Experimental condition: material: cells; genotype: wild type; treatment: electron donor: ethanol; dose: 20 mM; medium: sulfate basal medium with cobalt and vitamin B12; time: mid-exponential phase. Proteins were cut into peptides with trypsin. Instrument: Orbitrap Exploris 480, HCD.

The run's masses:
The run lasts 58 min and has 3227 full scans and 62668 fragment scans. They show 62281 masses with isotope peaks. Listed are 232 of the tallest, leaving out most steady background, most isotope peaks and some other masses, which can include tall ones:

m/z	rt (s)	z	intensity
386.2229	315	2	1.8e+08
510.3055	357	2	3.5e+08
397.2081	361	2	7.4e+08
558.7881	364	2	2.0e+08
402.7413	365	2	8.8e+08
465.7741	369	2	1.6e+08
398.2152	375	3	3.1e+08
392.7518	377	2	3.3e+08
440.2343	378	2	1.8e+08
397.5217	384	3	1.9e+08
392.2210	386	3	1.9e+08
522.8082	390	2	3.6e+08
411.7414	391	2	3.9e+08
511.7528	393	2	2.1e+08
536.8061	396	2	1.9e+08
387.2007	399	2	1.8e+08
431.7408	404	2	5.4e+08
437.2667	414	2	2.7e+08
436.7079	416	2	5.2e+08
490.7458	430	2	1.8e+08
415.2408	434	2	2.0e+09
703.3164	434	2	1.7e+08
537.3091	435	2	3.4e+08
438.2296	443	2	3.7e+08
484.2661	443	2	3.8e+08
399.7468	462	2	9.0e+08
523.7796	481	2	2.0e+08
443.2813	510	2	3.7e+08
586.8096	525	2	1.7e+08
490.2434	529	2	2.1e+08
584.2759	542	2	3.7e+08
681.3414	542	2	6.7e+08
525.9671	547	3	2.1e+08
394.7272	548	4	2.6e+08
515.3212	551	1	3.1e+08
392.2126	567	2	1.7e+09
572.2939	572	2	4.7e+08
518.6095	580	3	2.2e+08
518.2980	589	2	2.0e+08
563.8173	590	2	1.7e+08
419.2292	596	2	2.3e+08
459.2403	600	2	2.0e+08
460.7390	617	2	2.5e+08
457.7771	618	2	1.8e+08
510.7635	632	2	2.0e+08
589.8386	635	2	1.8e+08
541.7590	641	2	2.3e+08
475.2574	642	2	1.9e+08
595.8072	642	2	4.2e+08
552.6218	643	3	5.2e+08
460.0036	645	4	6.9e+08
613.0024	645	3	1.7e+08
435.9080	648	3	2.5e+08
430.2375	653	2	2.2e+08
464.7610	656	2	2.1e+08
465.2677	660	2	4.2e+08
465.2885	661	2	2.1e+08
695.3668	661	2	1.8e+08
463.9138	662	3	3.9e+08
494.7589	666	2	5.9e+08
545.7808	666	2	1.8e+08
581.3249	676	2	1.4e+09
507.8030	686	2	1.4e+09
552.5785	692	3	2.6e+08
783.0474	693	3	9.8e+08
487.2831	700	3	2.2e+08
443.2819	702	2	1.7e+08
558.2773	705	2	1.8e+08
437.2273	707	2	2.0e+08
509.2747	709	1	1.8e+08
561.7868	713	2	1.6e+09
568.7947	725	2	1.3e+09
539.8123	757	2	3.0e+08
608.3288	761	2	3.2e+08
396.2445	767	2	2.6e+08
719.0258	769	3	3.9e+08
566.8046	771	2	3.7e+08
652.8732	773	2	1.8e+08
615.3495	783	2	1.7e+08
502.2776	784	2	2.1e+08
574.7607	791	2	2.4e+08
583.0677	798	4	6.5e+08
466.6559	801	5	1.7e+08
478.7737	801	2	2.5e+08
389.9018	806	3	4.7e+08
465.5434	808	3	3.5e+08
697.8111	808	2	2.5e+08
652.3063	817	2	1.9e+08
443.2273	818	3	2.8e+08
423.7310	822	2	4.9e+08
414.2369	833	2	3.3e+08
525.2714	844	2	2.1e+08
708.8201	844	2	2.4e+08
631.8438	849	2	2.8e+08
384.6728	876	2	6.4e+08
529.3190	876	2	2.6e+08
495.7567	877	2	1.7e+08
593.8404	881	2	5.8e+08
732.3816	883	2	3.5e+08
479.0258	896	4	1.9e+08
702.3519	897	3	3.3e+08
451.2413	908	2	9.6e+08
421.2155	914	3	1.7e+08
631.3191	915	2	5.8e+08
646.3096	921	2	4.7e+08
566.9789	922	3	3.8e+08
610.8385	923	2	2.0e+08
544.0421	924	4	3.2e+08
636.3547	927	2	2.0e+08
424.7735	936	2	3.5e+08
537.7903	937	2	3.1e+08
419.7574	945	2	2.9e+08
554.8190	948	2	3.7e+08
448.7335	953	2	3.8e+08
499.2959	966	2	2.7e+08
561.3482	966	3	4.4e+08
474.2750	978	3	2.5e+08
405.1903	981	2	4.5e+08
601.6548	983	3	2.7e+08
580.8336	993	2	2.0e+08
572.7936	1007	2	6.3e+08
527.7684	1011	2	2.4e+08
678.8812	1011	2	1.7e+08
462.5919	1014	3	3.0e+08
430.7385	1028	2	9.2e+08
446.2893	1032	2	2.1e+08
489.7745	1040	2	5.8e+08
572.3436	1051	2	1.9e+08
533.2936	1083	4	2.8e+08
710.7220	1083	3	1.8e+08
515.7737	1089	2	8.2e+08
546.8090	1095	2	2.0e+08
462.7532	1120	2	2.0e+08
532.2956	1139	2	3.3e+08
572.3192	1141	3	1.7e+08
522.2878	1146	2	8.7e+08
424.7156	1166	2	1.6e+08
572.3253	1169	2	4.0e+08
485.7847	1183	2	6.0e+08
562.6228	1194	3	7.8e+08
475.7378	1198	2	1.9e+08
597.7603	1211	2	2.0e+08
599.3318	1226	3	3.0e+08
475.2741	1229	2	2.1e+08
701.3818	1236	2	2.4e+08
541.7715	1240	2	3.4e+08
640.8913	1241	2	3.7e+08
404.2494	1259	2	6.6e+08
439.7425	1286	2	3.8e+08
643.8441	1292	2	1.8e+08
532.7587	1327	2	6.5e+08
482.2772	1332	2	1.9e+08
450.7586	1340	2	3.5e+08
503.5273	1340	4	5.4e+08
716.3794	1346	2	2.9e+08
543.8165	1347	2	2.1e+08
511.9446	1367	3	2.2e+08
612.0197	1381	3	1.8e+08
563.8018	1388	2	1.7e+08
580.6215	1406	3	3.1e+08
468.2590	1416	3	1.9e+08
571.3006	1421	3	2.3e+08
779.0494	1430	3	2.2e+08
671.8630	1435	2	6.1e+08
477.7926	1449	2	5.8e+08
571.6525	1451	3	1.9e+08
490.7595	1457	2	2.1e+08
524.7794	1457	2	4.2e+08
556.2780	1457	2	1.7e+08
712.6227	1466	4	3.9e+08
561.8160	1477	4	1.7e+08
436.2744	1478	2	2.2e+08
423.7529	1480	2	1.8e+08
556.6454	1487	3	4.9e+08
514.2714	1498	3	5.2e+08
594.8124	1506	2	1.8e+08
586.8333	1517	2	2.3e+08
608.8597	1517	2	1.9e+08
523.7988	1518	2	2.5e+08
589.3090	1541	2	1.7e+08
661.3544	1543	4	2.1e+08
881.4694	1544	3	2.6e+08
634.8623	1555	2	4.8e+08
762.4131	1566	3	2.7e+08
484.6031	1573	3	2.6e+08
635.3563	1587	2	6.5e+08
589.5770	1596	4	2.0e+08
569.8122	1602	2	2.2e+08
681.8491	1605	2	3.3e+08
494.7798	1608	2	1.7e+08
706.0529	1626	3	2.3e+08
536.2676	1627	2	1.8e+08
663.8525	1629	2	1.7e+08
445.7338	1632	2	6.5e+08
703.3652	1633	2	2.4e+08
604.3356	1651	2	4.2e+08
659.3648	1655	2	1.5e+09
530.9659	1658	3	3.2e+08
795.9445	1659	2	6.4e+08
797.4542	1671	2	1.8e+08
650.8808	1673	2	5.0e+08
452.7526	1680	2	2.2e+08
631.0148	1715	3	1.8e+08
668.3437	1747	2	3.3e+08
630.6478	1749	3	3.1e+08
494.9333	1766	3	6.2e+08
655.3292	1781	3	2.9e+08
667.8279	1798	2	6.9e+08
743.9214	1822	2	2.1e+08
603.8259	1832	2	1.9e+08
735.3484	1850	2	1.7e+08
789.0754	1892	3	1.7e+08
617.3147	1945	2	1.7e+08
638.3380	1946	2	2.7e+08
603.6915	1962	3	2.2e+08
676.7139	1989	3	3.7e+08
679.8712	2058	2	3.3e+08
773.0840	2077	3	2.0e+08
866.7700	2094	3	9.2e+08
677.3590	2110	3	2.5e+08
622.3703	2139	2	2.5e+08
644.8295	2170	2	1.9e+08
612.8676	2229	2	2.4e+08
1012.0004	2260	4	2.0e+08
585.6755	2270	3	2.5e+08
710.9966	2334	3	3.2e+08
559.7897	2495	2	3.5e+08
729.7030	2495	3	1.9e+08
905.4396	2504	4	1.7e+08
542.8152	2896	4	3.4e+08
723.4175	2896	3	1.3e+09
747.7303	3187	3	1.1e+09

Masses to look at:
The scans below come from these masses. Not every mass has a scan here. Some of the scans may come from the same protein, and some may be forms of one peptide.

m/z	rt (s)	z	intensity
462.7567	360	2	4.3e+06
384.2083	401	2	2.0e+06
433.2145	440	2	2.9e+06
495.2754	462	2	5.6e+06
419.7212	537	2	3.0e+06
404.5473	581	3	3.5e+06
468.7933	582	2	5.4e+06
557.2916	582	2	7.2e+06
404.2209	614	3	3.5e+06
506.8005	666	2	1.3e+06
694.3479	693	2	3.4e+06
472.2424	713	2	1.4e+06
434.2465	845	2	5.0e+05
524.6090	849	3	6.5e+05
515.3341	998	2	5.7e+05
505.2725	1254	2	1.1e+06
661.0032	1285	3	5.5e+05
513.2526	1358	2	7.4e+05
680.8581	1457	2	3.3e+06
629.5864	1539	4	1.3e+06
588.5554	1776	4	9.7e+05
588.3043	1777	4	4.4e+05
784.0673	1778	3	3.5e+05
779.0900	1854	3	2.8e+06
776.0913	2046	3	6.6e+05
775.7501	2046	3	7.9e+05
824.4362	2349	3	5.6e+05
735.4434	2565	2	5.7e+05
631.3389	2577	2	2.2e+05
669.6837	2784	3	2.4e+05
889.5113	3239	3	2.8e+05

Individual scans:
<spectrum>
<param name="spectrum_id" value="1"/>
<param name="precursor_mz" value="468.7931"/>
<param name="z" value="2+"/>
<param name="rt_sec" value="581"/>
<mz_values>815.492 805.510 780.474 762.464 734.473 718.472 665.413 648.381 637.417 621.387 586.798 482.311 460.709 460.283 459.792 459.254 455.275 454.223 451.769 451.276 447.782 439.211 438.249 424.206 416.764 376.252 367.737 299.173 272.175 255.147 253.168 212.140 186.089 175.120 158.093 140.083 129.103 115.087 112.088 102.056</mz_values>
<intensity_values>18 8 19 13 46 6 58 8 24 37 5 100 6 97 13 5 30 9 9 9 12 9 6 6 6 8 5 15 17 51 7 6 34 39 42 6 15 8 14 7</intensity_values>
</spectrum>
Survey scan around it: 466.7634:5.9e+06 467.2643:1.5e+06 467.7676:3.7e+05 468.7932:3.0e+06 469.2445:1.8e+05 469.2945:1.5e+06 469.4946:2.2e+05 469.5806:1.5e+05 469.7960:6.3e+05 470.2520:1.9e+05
First choice: NALRPIPR
Est. probability: 0.99
Peak assignments: 112.088 = Imm-R-17, 158.093 = a2, 175.120 = y1, 186.089 = b2, 255.147 = y2-17, 272.175 = y2, 299.173 = b3, 367.737 = y6-17^2, 376.252 = y6^2, 438.249 = b4-17, 455.275 = b4, 459.792 = p-18^2, 460.283 = p-17^2, 482.311 = y4, 621.387 = y5-17, 637.417 = a6, 648.381 = b6-17, 665.413 = b6, 734.473 = y6-17, 762.464 = b7, 805.510 = y7-17

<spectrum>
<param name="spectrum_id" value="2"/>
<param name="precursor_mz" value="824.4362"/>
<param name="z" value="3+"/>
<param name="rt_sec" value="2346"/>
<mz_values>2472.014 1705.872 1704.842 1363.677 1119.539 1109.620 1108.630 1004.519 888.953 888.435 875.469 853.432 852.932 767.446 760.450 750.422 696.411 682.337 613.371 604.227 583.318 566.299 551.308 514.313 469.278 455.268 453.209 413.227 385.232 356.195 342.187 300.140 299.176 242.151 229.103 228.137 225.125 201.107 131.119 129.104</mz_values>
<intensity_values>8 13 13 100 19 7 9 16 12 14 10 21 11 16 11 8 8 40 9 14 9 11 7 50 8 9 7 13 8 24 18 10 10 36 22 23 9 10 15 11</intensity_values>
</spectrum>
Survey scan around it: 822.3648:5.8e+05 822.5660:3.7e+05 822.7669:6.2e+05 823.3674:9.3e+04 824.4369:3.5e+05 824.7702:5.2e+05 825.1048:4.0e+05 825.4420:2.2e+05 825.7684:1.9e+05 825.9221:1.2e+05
First choice: LQNLNIAPMIPFDEDFVPGGKR
Est. probability: 0.99
Peak assignments: 201.107 = int(PM-28), 225.125 = b2-17, 228.137 = int(NL), 229.103 = int(PM), 242.151 = b2, 300.140 = int(APM), 342.187 = int(PMI), 356.195 = b3, 413.227 = int(IAPM), 469.278 = b4, 514.313 = y5, 566.299 = b5-17, 583.318 = b5, 604.227 = int(PFDED), 613.371 = y6, 682.337 = y12^2, 696.411 = b6, 750.422 = b7-17, 760.450 = y7, 767.446 = b7, 852.932 = y15^2, 853.432 = y15^2 iso1, 875.469 = y8, 888.435 = y16^2, 1004.519 = y9, 1108.630 = b10, 1119.539 = y10, 1363.677 = y12, 1704.842 = y15

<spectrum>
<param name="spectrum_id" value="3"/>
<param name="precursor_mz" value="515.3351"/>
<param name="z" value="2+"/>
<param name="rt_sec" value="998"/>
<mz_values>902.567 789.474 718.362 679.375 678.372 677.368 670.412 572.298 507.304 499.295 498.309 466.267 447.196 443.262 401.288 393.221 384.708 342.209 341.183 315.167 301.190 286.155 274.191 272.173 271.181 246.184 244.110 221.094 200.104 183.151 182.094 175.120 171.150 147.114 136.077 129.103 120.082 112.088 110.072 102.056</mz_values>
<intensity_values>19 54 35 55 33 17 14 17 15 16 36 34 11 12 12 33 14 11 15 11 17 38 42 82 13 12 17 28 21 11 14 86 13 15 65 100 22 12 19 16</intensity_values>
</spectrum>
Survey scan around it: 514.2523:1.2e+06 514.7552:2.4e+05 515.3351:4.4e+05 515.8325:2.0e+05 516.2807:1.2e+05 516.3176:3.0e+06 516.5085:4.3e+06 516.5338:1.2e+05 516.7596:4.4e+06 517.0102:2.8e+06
First choice: none found

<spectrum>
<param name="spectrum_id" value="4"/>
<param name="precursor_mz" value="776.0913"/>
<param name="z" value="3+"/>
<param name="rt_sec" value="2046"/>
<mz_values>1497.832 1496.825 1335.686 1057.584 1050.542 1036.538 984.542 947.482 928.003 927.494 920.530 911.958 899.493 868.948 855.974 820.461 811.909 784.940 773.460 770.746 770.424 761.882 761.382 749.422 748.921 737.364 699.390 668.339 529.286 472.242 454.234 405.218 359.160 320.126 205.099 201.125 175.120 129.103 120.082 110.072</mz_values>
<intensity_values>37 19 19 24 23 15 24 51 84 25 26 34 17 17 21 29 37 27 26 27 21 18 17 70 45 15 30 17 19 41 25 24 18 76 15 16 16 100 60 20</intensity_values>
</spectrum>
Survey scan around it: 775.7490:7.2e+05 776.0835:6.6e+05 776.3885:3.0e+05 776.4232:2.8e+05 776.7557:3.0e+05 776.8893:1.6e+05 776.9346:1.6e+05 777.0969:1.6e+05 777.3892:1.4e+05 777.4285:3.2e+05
First choice: DDKLGSAAAPTAGLHFTEALLAR picked at isotope +1
Est. probability: 0.90
Peak assignments: 110.072 = Imm-H, 120.082 = Imm-F, 175.120 = y1, 359.160 = b3, 454.234 = b4-18, 472.242 = b4, 529.286 = y9^2, 748.921 = y14^2, 749.422 = y14^2 iso1, 773.460 = y7, 920.530 = y8, 927.494 = y19^2, 928.003 = y19^2 iso1, 1057.584 = y9, 1496.825 = y14, 1497.832 = y14 iso1

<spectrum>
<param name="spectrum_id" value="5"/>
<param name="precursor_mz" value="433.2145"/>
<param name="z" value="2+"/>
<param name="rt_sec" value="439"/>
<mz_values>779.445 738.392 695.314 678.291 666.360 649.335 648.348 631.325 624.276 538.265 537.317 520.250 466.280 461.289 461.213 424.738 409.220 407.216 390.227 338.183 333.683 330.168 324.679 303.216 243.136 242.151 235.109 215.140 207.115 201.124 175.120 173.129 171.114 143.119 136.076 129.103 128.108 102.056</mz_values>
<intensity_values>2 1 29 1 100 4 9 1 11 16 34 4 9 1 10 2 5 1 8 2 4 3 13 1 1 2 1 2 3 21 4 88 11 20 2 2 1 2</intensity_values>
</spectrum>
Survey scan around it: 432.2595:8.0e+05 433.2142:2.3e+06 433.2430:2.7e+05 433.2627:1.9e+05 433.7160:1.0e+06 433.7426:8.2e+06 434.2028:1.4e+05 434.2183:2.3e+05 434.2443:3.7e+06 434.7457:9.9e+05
First choice: AVAYGNDR
Est. probability: 0.70
Could also be: something else (prob. 0.30)
Peak assignments: 136.076 = Imm-Y, 143.119 = a2, 171.114 = b2, 175.120 = y1, 242.151 = b3, 461.213 = y4, 624.276 = y5, 678.291 = y6-17, 695.314 = y6
Likely also present: SLEAYRK (2+, m/z 433.74): 201.124 = b2, 303.216 = y2, 330.168 = b3, 466.280 = y3, 537.317 = y4, 666.360 = y5, 779.445 = y6

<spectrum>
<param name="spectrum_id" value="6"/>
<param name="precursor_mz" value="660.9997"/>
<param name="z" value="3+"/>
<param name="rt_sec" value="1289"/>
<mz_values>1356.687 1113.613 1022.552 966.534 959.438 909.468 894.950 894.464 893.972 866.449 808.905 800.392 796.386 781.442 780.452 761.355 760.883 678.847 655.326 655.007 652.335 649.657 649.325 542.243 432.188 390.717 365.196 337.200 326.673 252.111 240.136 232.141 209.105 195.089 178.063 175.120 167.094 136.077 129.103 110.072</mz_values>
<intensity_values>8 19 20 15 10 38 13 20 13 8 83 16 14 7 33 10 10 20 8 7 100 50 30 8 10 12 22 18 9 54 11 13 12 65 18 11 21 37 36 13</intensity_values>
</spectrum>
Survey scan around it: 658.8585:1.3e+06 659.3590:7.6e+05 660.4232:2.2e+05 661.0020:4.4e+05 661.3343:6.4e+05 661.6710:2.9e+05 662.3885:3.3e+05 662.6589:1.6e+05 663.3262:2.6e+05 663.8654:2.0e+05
First choice: GHGLPYGNYIEKPWHGR
Est. probability: 0.90
Peak assignments: 110.072 = Imm-H, 136.077 = Imm-Y, 167.094 = a2, 175.120 = y1, 195.089 = b2, 232.141 = y2, 252.111 = b3, 326.673 = y5^2, 337.200 = a4, 365.196 = b4, 390.717 = y6^2, 432.188 = int(PYGN), 652.335 = y5, 655.007 = p-18^3, 655.326 = p-17^3, 678.847 = y11^2, 796.386 = b8, 800.392 = y13-17^2, 808.905 = y13^2, 893.972 = y15^2, 894.950 = b16-18^2, 909.468 = y7, 959.438 = b9, 1022.552 = y8, 1356.687 = y11

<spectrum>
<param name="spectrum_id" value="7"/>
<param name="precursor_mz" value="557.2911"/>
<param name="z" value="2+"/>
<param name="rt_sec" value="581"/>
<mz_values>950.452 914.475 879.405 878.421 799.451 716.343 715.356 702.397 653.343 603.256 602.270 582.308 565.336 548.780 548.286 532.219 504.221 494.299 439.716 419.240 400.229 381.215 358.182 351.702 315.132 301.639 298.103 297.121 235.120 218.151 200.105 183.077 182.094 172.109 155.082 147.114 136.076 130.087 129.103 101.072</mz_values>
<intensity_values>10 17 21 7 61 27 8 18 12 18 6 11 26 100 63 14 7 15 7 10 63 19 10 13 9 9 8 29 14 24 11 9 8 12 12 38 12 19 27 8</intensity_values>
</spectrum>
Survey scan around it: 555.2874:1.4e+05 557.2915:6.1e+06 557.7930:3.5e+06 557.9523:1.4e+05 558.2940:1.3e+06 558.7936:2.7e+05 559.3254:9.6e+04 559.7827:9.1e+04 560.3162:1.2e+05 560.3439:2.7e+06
First choice: QADPHALYAK
Est. probability: 0.99
Peak assignments: 101.072 = a1, 129.103 = y1-18, 130.087 = y1-17, 136.076 = Imm-Y, 147.114 = y1, 172.109 = a2, 182.094 = b2-18, 183.077 = b2-17, 200.105 = b2, 218.151 = y2, 235.120 = int(PH), 297.121 = b3-18, 298.103 = b3-17, 301.639 = b6-18^2, 315.132 = b3, 351.702 = y6^2, 358.182 = b7-18^2, 381.215 = y3, 400.229 = y7^2, 419.240 = int(PHAL), 439.716 = b8-18^2, 494.299 = y4, 532.219 = b5-17, 548.286 = p-18^2, 548.780 = p-17^2, 565.336 = y5, 582.308 = int(PHALY), 602.270 = b6-18, 603.256 = b6-17, 653.343 = int(PHALYA), 702.397 = y6, 715.356 = b7-18, 716.343 = b7-17, 799.451 = y7, 878.421 = b8-18, 879.405 = b8-17, 914.475 = y8

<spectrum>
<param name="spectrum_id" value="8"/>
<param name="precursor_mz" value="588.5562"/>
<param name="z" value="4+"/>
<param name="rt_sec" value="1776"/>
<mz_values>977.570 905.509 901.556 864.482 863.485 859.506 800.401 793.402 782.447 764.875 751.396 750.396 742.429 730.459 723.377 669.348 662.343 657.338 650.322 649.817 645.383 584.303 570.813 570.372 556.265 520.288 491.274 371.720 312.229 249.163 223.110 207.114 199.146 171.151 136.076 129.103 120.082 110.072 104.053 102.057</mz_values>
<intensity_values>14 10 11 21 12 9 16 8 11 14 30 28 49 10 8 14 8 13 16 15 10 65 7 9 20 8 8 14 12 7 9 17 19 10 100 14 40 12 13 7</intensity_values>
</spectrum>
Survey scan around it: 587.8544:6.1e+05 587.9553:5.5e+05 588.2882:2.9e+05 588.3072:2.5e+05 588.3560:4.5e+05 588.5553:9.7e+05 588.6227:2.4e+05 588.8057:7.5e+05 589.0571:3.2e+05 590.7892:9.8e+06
First choice: FRDHIIAQGEMFYPFHLTK picked at isotope +1
Est. probability: 0.90
Peak assignments: 102.057 = Imm-E, 104.053 = Imm-M, 110.072 = Imm-H, 120.082 = Imm-F, 129.103 = y1-18, 136.076 = Imm-Y, 371.720 = y6^2, 491.274 = b8^2, 556.265 = b4, 584.303 = b10^2, 645.383 = y5, 649.817 = b11^2, 650.322 = b11^2 iso1, 669.348 = b5, 742.429 = y6, 782.447 = b6, 905.509 = y7

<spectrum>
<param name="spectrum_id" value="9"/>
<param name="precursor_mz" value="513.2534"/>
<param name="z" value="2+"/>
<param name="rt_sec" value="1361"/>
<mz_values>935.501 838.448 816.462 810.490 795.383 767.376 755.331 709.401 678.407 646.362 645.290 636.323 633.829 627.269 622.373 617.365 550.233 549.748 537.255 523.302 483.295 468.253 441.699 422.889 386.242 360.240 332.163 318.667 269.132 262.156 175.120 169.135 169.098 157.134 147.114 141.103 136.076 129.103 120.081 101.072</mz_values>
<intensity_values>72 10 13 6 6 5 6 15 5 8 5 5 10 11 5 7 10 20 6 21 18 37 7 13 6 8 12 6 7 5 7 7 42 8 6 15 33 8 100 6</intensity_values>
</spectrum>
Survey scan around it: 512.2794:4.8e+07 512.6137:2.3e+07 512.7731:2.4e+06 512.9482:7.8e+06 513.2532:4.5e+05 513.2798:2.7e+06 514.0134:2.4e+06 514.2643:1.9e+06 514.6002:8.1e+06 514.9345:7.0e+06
First choice: unknown

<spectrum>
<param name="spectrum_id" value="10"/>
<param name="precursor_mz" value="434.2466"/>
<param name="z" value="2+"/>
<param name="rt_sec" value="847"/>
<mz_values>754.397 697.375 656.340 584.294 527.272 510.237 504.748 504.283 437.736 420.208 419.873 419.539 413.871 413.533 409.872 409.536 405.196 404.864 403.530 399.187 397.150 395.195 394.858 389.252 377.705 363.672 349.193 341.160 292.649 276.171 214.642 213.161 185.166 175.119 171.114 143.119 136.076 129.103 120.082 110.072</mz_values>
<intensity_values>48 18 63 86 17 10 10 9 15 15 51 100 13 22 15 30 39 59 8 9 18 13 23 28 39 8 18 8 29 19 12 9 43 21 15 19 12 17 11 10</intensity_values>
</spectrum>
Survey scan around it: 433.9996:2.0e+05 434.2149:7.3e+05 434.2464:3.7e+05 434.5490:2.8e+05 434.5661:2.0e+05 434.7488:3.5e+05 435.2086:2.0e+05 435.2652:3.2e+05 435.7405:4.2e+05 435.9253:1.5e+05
First choice: IGIGGHSAR
Est. probability: 0.99
Peak assignments: 110.072 = Imm-H, 143.119 = a2, 171.114 = b2, 175.119 = y1, 292.649 = y6^2, 349.193 = y7^2, 377.705 = y8^2, 510.237 = y5-17, 527.272 = y5, 584.294 = y6, 697.375 = y7, 754.397 = y8

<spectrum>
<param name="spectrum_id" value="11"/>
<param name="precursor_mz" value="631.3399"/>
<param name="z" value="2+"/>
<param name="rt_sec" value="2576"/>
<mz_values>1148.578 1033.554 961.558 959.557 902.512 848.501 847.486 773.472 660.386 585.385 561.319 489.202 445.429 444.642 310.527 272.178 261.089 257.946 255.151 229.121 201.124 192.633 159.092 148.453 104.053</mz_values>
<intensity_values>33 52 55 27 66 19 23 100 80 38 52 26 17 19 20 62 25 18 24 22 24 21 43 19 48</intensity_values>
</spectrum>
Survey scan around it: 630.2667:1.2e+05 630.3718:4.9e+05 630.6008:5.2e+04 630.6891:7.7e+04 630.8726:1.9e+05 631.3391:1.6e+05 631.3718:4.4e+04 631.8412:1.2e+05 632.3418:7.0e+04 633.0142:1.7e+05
First choice: LDMELVSWLR
Est. probability: 0.99
Peak assignments: 104.053 = Imm-M, 159.092 = Imm-W, 201.124 = a2, 229.121 = b2, 261.089 = int(ME), 489.202 = b4, 561.319 = y4, 660.386 = y5, 773.472 = y6, 902.512 = y7, 1033.554 = y8, 1148.578 = y9

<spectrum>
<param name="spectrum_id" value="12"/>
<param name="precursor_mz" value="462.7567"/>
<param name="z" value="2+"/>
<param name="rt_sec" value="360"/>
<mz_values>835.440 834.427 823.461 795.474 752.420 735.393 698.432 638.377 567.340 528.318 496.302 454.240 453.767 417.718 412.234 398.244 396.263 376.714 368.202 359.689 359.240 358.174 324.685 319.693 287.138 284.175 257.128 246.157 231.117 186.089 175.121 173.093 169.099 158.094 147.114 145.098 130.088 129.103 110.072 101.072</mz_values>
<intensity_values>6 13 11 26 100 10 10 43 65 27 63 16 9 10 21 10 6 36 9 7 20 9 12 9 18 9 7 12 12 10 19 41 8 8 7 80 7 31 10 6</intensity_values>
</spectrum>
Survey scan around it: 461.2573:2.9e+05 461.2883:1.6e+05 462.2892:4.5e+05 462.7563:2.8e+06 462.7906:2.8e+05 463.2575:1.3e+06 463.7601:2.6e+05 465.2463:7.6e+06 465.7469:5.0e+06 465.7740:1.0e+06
First choice: TANAAHLAR
Est. probability: 0.99
Peak assignments: 110.072 = Imm-H, 145.098 = a2, 158.094 = y1-17, 173.093 = b2, 175.121 = y1, 186.089 = int(AN), 246.157 = y2, 257.128 = int(ANA), 284.175 = y5^2, 287.138 = b3, 319.693 = y6^2, 358.174 = b4, 359.240 = y3, 368.202 = y7-17^2, 376.714 = y7^2, 412.234 = y8^2, 454.240 = p-17^2, 496.302 = y4, 567.340 = y5, 638.377 = y6, 735.393 = y7-17, 752.420 = y7, 823.461 = y8

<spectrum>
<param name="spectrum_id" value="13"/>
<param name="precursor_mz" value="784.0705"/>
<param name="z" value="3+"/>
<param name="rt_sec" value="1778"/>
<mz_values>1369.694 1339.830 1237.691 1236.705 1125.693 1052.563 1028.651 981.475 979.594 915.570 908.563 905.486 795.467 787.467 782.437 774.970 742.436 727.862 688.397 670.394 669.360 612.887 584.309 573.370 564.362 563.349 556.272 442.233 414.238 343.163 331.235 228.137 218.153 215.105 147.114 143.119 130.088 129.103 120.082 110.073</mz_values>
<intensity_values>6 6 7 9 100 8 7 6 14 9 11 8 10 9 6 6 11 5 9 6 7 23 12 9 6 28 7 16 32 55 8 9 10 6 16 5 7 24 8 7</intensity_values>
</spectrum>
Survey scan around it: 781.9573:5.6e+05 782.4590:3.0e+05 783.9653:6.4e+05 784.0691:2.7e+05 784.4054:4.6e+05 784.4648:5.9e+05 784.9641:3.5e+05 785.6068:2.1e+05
First choice: FRDHIIAQGEMFYPFHLTK
Est. probability: 0.90
Peak assignments: 110.073 = Imm-H, 120.082 = Imm-F, 129.103 = y1-18, 130.088 = y1-17, 147.114 = y1, 556.272 = b4, 584.309 = b10^2, 669.360 = b5, 742.436 = y6, 782.437 = b6, 905.486 = y7, 1052.563 = y8, 1369.694 = y11
Likely also present: AGVDVPIKVDLELAK (2+, m/z 783.97): 218.153 = y2, 228.137 = b3, 331.235 = y3, 343.163 = b4, 442.233 = b5, 573.370 = y5, 688.397 = y6, 787.467 = y7, 1028.651 = y9, 1236.705 = b12

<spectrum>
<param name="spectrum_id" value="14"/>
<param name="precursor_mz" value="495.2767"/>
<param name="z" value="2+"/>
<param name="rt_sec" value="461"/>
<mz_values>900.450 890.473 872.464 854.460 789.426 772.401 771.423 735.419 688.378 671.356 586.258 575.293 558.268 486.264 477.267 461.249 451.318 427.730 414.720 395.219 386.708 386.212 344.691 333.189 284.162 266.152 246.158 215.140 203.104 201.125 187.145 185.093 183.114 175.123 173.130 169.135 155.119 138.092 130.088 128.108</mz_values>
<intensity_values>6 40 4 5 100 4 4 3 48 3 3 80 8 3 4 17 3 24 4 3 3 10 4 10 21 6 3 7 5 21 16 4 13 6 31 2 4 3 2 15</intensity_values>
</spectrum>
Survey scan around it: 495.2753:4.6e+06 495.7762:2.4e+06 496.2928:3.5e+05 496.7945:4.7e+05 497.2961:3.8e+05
First choice: VTTLNQSAR
Est. probability: 0.99
Peak assignments: 173.130 = a2, 183.114 = b2-18, 185.093 = int(TT-18), 187.145 = int(TL-28), 201.125 = b2, 203.104 = int(TT), 215.140 = int(TL), 246.158 = y2, 284.162 = b3-18, 333.189 = y3, 344.691 = y6^2, 386.212 = y7-18^2, 386.708 = y7-17^2, 395.219 = y7^2, 461.249 = y4, 558.268 = y5-17, 575.293 = y5, 671.356 = y6-17, 688.378 = y6, 772.401 = y7-17, 789.426 = y7, 872.464 = y8-18, 890.473 = y8

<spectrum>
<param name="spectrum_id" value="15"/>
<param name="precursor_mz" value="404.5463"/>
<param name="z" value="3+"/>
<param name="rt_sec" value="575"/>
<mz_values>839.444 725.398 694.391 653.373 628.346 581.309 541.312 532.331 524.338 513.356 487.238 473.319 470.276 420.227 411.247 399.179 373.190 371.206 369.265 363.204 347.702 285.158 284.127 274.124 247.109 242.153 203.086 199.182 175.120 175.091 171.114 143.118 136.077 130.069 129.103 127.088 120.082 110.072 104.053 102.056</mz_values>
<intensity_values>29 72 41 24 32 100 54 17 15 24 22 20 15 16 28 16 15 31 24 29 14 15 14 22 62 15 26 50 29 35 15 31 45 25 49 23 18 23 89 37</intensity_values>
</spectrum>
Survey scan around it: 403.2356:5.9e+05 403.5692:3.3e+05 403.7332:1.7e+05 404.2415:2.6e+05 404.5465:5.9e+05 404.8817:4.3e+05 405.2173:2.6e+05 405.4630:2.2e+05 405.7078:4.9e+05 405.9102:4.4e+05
First choice: MAAVNPSAVSHK
Est. probability: 0.99
Peak assignments: 104.053 = Imm-M, 110.072 = Imm-H, 129.103 = y1-18, 143.118 = int(AV-28), 171.114 = int(AV), 175.091 = a2, 203.086 = b2, 242.153 = int(AAV), 274.124 = b3, 285.158 = int(AVN), 363.204 = y7^2, 371.206 = y3, 373.190 = b4, 420.227 = y8^2, 470.276 = y4, 487.238 = b5, 541.312 = y5, 628.346 = y6, 725.398 = y7, 839.444 = y8

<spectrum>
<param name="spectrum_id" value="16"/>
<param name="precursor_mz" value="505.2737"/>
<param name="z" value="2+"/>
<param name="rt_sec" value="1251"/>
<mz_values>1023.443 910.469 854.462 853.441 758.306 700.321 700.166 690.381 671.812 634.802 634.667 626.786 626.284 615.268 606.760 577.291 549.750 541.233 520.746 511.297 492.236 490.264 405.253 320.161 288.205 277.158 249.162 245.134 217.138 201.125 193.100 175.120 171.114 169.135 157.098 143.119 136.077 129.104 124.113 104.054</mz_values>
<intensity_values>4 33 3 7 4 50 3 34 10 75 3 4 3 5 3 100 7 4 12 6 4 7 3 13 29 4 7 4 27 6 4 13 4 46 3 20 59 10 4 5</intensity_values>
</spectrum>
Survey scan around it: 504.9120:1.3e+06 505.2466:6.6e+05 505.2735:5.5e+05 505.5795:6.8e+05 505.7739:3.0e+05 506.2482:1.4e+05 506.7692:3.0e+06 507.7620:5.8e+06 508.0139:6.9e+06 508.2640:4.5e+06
First choice: VGYLSSDLR
Est. probability: 0.99
Peak assignments: 129.104 = a2, 136.077 = Imm-Y, 157.098 = b2, 175.120 = y1, 201.125 = int(LS), 249.162 = int(YL-28), 277.158 = int(YL), 288.205 = y2, 320.161 = b3, 490.264 = y4, 577.291 = y5, 690.381 = y6, 853.441 = y7, 910.469 = y8

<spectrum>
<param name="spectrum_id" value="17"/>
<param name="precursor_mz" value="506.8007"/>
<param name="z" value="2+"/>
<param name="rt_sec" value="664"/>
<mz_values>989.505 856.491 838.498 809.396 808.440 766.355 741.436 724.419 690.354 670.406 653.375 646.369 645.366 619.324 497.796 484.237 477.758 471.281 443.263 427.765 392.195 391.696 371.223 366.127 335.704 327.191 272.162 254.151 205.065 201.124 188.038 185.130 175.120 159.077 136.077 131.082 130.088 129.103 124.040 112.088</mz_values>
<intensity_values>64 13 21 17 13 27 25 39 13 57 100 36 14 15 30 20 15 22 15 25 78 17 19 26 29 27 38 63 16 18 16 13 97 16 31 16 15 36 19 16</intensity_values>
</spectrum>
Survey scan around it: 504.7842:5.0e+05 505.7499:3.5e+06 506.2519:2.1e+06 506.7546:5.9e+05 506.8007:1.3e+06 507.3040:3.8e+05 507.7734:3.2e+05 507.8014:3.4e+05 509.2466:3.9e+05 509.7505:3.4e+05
First choice: ASLAPLRER
Est. probability: 0.85
Could also be: something else (prob. 0.15)
Peak assignments: 112.088 = Imm-R-17, 131.082 = a2, 159.077 = b2, 175.120 = y1, 185.130 = int(LA), 201.124 = int(SL), 254.151 = b3-18, 272.162 = b3, 327.191 = y5-17^2, 335.704 = y5^2, 371.223 = y6^2, 427.765 = y7^2, 471.281 = y8^2, 497.796 = p-18^2, 653.375 = y5-17, 670.406 = y5, 724.419 = y6-17, 741.436 = y6

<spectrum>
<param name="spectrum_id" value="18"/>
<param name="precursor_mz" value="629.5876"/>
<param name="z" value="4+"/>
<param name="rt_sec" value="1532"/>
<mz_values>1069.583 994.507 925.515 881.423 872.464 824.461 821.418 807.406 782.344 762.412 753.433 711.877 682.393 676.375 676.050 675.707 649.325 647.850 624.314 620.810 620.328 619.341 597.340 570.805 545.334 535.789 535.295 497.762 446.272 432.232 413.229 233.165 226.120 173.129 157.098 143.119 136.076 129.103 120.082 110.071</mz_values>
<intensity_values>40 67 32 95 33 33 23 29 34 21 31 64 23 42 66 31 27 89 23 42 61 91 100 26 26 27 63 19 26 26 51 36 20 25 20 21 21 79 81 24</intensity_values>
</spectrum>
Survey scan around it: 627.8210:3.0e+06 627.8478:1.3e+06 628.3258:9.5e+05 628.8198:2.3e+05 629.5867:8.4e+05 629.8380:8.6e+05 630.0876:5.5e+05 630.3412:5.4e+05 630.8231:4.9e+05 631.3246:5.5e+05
First choice: MTPTHDVVIVGAGPAGSTAAHVLASR
Est. probability: 0.99
Peak assignments: 110.071 = Imm-H, 129.103 = int(VG-28), 157.098 = int(VG), 226.120 = int(AGP), 413.229 = y13^3, 432.232 = y14^3, 446.272 = y4, 497.762 = b9^2, 535.295 = y11^2, 545.334 = y5, 570.805 = y12^2, 619.341 = y13^2, 647.850 = y14^2, 682.393 = y6, 711.877 = y16^2, 753.433 = y7, 782.344 = b7, 824.461 = y8, 881.423 = b8, 925.515 = y9, 994.507 = b9, 1069.583 = y11

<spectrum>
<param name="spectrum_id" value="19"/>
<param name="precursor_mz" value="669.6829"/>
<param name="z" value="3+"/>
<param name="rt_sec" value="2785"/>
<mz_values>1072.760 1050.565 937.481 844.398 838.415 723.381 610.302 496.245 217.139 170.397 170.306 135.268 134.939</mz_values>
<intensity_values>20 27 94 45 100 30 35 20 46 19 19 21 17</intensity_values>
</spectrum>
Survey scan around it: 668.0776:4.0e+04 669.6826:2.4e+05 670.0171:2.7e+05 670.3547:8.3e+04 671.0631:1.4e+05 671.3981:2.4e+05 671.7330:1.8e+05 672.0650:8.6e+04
First choice: LMADDGLQILVDLNGYTR
Est. probability: 0.90
Peak assignments: 217.139 = a2, 496.245 = y4, 610.302 = y5, 723.381 = y6, 838.415 = y7, 844.398 = b8, 937.481 = y8, 1050.565 = y9

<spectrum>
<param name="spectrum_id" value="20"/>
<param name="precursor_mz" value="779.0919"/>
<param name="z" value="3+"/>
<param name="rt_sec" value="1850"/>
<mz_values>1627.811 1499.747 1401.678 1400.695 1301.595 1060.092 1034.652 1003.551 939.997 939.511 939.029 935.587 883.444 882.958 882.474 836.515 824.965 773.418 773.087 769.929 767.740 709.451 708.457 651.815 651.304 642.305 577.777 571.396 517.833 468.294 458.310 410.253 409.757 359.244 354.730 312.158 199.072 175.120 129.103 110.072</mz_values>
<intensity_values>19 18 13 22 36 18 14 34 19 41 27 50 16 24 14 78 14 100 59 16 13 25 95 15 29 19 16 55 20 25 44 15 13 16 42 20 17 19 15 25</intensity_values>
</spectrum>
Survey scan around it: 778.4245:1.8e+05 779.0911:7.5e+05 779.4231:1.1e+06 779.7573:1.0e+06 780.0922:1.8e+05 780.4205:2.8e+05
First choice: ESLELDRNQSEVVQHLVALR
Est. probability: 0.99
Peak assignments: 110.072 = Imm-H, 175.120 = y1, 199.072 = b2-18, 312.158 = b3-18, 354.730 = y6^2, 359.244 = y3, 410.253 = y7-17^2, 458.310 = y4, 468.294 = y8^2, 517.833 = y9^2, 571.396 = y5, 577.777 = b10-18^2, 642.305 = b11-18^2, 651.304 = b11^2, 708.457 = y6, 773.087 = p-18^3, 773.418 = p-17^3, 824.965 = y14^2, 836.515 = y7, 882.474 = y15^2, 935.587 = y8, 939.029 = y16^2, 1003.551 = y17^2, 1034.652 = y9, 1060.092 = y18^2, 1301.595 = b11, 1400.695 = b12, 1499.747 = b13, 1627.811 = b14

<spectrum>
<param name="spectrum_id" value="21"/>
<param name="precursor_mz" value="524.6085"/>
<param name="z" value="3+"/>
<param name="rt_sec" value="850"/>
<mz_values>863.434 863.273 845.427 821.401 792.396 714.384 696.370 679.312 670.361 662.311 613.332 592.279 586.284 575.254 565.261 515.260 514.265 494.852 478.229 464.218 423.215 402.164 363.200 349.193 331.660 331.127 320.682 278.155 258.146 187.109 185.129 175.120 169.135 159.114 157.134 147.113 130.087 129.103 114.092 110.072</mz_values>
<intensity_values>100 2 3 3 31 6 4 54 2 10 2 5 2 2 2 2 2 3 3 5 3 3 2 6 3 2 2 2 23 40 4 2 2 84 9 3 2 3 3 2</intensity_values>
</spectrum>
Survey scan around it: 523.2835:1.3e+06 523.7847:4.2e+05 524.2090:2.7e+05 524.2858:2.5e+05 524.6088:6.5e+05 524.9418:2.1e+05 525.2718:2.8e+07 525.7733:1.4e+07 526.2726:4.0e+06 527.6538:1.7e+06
First choice: none found
Some peaks fit a peptide that may have been co-isolated: SVALSQDAMK (2+, m/z 525.27): 147.113 = y1, 187.109 = b2, 258.146 = b3, 278.155 = y2, 349.193 = y3, 464.218 = y4, 592.279 = y5, 679.312 = y6, 792.396 = y7, 863.434 = y8

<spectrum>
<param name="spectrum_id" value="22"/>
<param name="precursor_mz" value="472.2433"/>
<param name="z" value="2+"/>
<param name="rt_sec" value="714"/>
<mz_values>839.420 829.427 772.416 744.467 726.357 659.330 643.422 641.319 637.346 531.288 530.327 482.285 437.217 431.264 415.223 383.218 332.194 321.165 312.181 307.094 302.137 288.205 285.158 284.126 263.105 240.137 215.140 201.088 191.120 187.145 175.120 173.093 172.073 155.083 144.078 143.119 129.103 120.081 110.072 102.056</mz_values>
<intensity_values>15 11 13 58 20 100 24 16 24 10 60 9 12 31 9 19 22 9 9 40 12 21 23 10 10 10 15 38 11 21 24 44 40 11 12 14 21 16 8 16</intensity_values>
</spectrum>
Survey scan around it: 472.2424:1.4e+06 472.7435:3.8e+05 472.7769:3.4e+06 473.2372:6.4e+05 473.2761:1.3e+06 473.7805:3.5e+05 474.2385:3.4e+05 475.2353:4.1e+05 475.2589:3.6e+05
First choice: NGIEFAHR
Est. probability: 0.99
Peak assignments: 102.056 = Imm-E, 110.072 = Imm-H, 120.081 = Imm-F, 144.078 = a2, 172.073 = b2, 175.120 = y1, 285.158 = b3, 312.181 = y2, 321.165 = y5-18^2, 383.218 = y3, 415.223 = y7^2, 641.319 = y5-18, 659.330 = y5, 772.416 = y6
Likely also present: AETIVVNAK (2+, m/z 472.78): 201.088 = b2, 302.137 = b3, 332.194 = y3, 431.264 = y4, 643.422 = y6, 744.467 = y7

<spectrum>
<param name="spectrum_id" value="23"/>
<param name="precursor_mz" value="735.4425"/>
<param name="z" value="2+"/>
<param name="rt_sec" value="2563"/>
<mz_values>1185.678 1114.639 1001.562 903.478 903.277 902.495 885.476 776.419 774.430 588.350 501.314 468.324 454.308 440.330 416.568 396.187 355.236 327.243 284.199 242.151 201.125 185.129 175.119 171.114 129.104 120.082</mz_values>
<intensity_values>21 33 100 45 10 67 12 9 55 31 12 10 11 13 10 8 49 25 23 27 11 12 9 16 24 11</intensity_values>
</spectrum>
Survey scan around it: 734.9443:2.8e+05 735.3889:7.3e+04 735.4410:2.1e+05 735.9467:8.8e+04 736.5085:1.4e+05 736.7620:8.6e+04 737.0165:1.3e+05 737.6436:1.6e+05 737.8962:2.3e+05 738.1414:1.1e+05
First choice: IGLAIVQWSAALAR picked at isotope +1
Est. probability: 0.99
Peak assignments: 171.114 = b2, 175.119 = y1, 185.129 = int(LA), 242.151 = int(GLA), 284.199 = b3, 327.243 = a4, 355.236 = b4, 468.324 = b5, 501.314 = y5, 588.350 = y6, 774.430 = y7, 885.476 = y8-17, 902.495 = y8, 1001.562 = y9, 1114.639 = y10, 1185.678 = y11

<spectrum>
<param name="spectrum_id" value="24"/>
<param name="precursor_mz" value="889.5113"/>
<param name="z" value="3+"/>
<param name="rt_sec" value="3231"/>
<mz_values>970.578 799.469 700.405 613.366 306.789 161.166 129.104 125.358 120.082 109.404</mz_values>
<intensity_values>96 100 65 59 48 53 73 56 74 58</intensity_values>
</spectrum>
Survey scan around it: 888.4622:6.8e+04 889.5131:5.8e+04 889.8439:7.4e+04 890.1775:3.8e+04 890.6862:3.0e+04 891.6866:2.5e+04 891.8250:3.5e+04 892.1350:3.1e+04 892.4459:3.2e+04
First choice: MLKDVLSPALIQSMVAGLSVPDLIR
Est. probability: 0.60
Could also be: something else (prob. 0.40)
Peak assignments: 613.366 = y5, 700.405 = b6, 799.469 = y7

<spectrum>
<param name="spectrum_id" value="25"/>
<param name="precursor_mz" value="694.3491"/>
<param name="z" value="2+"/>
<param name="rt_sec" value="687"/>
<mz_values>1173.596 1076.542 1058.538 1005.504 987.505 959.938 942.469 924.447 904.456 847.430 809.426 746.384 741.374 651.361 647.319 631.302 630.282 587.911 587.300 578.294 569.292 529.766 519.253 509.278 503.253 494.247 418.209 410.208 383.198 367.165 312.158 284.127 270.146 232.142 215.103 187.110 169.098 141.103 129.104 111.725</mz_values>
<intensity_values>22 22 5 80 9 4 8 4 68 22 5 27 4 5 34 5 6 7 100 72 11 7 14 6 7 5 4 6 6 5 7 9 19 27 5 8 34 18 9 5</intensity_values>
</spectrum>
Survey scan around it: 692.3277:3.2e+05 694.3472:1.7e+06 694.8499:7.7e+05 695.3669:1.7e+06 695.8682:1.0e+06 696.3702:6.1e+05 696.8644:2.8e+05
First choice: VDPATGTVQTADGR
Est. probability: 0.99
Peak assignments: 141.103 = int(PA-28), 169.098 = int(PA), 187.110 = a2, 215.103 = b2, 232.142 = y2, 270.146 = int(PAT), 284.127 = int(DPA), 312.158 = b3, 383.198 = b4, 418.209 = y4, 494.247 = y10-18^2, 503.253 = y10^2, 519.253 = y5, 529.766 = y11-18^2, 578.294 = y12-18^2, 587.300 = y12^2, 630.282 = y6-17, 647.319 = y6, 741.374 = b8, 746.384 = y7, 847.430 = y8, 904.456 = y9, 987.505 = y10-18, 1005.504 = y10, 1058.538 = y11-18, 1076.542 = y11, 1173.596 = y12

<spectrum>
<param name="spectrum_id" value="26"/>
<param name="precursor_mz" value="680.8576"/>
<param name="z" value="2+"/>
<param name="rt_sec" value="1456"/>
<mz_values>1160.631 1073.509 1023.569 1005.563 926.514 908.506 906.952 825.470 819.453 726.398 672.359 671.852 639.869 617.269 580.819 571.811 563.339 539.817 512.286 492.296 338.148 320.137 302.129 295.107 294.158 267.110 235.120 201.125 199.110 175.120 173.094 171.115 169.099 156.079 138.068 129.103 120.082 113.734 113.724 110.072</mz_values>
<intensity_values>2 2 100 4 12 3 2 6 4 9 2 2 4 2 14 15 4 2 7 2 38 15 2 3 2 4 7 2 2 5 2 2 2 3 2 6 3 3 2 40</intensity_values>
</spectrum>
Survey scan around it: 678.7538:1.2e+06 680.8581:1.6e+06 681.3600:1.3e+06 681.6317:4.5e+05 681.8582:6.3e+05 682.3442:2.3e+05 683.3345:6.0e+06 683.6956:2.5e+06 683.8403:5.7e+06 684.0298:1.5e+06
First choice: AEHPTVYAGFLR
Est. probability: 0.99
Peak assignments: 110.072 = Imm-H, 120.082 = Imm-F, 171.115 = int(PT-28), 173.094 = a2, 175.120 = y1, 199.110 = int(PT), 201.125 = int(TV), 235.120 = int(HP), 267.110 = int(EH), 320.137 = b3-18, 338.148 = b3, 492.296 = y4, 512.286 = y9^2, 563.339 = y5, 571.811 = y10-18^2, 580.819 = y10^2, 671.852 = p-18^2, 672.359 = p-18^2 iso1, 726.398 = y6, 825.470 = y7, 908.506 = y8-18, 926.514 = y8, 1005.563 = y9-18, 1023.569 = y9, 1073.509 = b10, 1160.631 = y10

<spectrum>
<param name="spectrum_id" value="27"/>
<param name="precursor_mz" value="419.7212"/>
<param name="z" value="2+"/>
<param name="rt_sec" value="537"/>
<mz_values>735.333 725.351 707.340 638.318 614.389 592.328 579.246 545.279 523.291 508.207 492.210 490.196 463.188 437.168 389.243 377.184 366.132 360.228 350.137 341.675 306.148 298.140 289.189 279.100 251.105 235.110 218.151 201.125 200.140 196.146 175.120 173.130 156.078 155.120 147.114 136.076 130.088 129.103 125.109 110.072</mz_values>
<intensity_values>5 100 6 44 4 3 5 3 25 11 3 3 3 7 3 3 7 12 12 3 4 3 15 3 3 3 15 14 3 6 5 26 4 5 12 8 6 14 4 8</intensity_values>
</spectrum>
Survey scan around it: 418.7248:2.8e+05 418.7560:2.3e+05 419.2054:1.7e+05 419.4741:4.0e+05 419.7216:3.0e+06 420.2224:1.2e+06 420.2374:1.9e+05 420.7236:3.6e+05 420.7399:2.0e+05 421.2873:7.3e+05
First choice: LSDYAAAK
Est. probability: 0.99
Peak assignments: 129.103 = y1-18, 130.088 = y1-17, 136.076 = Imm-Y, 147.114 = y1, 173.130 = a2, 200.140 = y2-18, 201.125 = b2, 218.151 = y2, 235.110 = int(YA), 251.105 = int(DY-28), 279.100 = int(DY), 289.189 = y3, 298.140 = b3-18, 306.148 = int(YAA), 350.137 = int(DYA), 360.228 = y4, 366.132 = int(SDY), 377.184 = int(YAAA), 437.168 = int(SDYA), 523.291 = y5, 638.318 = y6, 707.340 = y7-18, 725.351 = y7

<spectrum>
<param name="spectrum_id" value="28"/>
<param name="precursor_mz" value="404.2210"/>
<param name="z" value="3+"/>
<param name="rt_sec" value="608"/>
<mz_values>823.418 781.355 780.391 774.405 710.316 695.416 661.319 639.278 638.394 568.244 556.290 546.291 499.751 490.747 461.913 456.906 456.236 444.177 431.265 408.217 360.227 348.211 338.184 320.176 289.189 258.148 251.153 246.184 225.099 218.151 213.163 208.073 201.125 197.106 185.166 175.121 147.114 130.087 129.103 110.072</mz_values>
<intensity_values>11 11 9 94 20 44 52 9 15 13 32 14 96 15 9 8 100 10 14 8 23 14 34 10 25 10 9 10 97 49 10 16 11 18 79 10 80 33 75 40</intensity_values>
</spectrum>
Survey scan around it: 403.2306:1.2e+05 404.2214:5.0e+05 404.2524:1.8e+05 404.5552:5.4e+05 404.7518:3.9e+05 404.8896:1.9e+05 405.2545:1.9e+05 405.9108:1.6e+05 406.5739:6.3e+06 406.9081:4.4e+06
First choice: VISHLDDAAAAK
Est. probability: 0.99
Peak assignments: 110.072 = Imm-H, 129.103 = y1-18, 130.087 = y1-17, 147.114 = y1, 185.166 = a2, 197.106 = int(SH-28), 201.125 = y2-17, 213.163 = b2, 218.151 = y2, 225.099 = int(SH), 251.153 = int(HL), 289.189 = y3, 320.176 = int(ISH-18), 338.184 = int(ISH), 360.227 = y4, 431.265 = y5, 456.236 = y9^2, 490.747 = y10-18^2, 499.751 = y10^2, 546.291 = y6, 556.290 = y11^2, 661.319 = y7, 774.405 = y8, 780.391 = b7

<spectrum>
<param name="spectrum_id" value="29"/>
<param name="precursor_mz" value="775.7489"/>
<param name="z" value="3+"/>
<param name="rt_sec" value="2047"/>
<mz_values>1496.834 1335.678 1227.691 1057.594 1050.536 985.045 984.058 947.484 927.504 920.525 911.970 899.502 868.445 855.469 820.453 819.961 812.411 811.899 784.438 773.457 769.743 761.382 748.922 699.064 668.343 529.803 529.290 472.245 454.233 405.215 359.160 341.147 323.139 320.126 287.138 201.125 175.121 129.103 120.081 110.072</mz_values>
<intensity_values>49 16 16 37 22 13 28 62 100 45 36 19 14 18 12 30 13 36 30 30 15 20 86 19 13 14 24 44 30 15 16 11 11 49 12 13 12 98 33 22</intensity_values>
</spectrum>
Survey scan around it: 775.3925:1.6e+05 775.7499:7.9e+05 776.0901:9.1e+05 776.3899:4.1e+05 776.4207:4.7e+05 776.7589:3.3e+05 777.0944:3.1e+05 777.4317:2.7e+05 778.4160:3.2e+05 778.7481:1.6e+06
First choice: DDKLGSAAAPTAGLHFTEALLAR
Est. probability: 0.99
Peak assignments: 110.072 = Imm-H, 120.081 = Imm-F, 175.121 = y1, 287.138 = int(GSAA), 341.147 = b3-18, 359.160 = b3, 454.233 = b4-18, 472.245 = b4, 529.290 = y9^2, 699.064 = y21^3, 748.922 = y14^2, 769.743 = p-18^3, 773.457 = y7, 784.438 = y15^2, 819.961 = y16^2, 855.469 = y17^2, 920.525 = y8, 927.504 = y19^2, 984.058 = y20^2, 1057.594 = y9, 1227.691 = y11, 1496.834 = y14

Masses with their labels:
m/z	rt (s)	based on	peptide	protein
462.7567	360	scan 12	TANAAHLAR	Glycosyl transferase (A0A4P6HJ42)
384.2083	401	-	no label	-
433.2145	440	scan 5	AVAYGNDR (uncertain)	Glycosyl transferase (A0A4P6HJ42), if the peptide is right
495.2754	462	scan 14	VTTLNQSAR	Glycosyl transferase (A0A4P6HJ42)
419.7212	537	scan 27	LSDYAAAK	Glycosyl transferase (A0A4P6HJ42)
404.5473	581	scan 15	MAAVNPSAVSHK	Glycosyl transferase (A0A4P6HJ42)
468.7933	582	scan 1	NALRPIPR	Glycosyl transferase (A0A4P6HJ42)
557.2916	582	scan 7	QADPHALYAK	Geranylgeranyl reductase (A0A4P6HLP4)
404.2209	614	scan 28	VISHLDDAAAAK	Glycosyl transferase (A0A4P6HJ42)
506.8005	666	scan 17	ASLAPLRER	Glycosyl transferase (A0A4P6HJ42)
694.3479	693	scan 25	VDPATGTVQTADGR	Geranylgeranyl reductase (A0A4P6HLP4)
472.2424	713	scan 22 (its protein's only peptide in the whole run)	NGIEFAHR	Mechanosensitive ion channel family protein (A0A4P6HZ89) (rests on one peptide)
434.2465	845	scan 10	IGIGGHSAR	Geranylgeranyl reductase (A0A4P6HLP4)
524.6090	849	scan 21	no label	-
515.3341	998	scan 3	no label	-
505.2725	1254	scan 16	VGYLSSDLR	Glycosyl transferase (A0A4P6HJ42)
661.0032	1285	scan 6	GHGLPYGNYIEKPWHGR	Geranylgeranyl reductase (A0A4P6HLP4)
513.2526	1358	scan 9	no label	-
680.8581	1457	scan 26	AEHPTVYAGFLR	Geranylgeranyl reductase (A0A4P6HLP4)
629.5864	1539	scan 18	MTPTHDVVIVGAGPAGSTAAHVLASR	Geranylgeranyl reductase (A0A4P6HLP4)
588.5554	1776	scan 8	FRDHIIAQGEMFYPFHLTK picked at isotope +1	Geranylgeranyl reductase (A0A4P6HLP4)
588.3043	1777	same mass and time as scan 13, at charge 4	FRDHIIAQGEMFYPFHLTK	Geranylgeranyl reductase (A0A4P6HLP4)
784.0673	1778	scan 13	FRDHIIAQGEMFYPFHLTK	Geranylgeranyl reductase (A0A4P6HLP4)
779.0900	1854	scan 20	ESLELDRNQSEVVQHLVALR	Glycosyl transferase (A0A4P6HJ42)
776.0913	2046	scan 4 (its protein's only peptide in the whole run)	DDKLGSAAAPTAGLHFTEALLAR picked at isotope +1	queA (rests on one peptide)
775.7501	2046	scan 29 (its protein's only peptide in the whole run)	DDKLGSAAAPTAGLHFTEALLAR	queA (rests on one peptide)
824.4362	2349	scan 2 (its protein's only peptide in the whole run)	LQNLNIAPMIPFDEDFVPGGKR	Probable membrane transporter protein (A0A4P6HNG0) (rests on one peptide)
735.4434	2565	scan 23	IGLAIVQWSAALAR picked at isotope +1	Glycosyl transferase (A0A4P6HJ42)
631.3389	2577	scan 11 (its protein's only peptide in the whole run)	LDMELVSWLR	engB (rests on one peptide)
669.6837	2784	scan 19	LMADDGLQILVDLNGYTR	Glycosyl transferase (A0A4P6HJ42)
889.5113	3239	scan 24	MLKDVLSPALIQSMVAGLSVPDLIR (uncertain)	Glycosyl transferase (A0A4P6HJ42), if the peptide is right

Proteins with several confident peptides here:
- Scans 1, 12, 14, 15, 16, 17, 19, 20, 23, 27 and 28: 11 peptides of Glycosyl transferase (C3Y92_04795, A0A4P6HJ42, Solidesulfovibrio carbinolicus). These scans cover residues 107-141, 158-177, 251-259, 307-336, 464-471, 484-492, 566-574 and 653-660 of its 672 residues. Scans 5 and 24 may belong here too.
- Scans 6, 7, 8, 10, 13, 18, 25 and 26: 7 peptides of Geranylgeranyl reductase (C3Y92_01515, A0A4P6HLP4, Solidesulfovibrio carbinolicus). These scans cover residues 1-26, 84-102, 130-143, 200-211, 226-234, 262-278 and 318-327 of its 391 residues.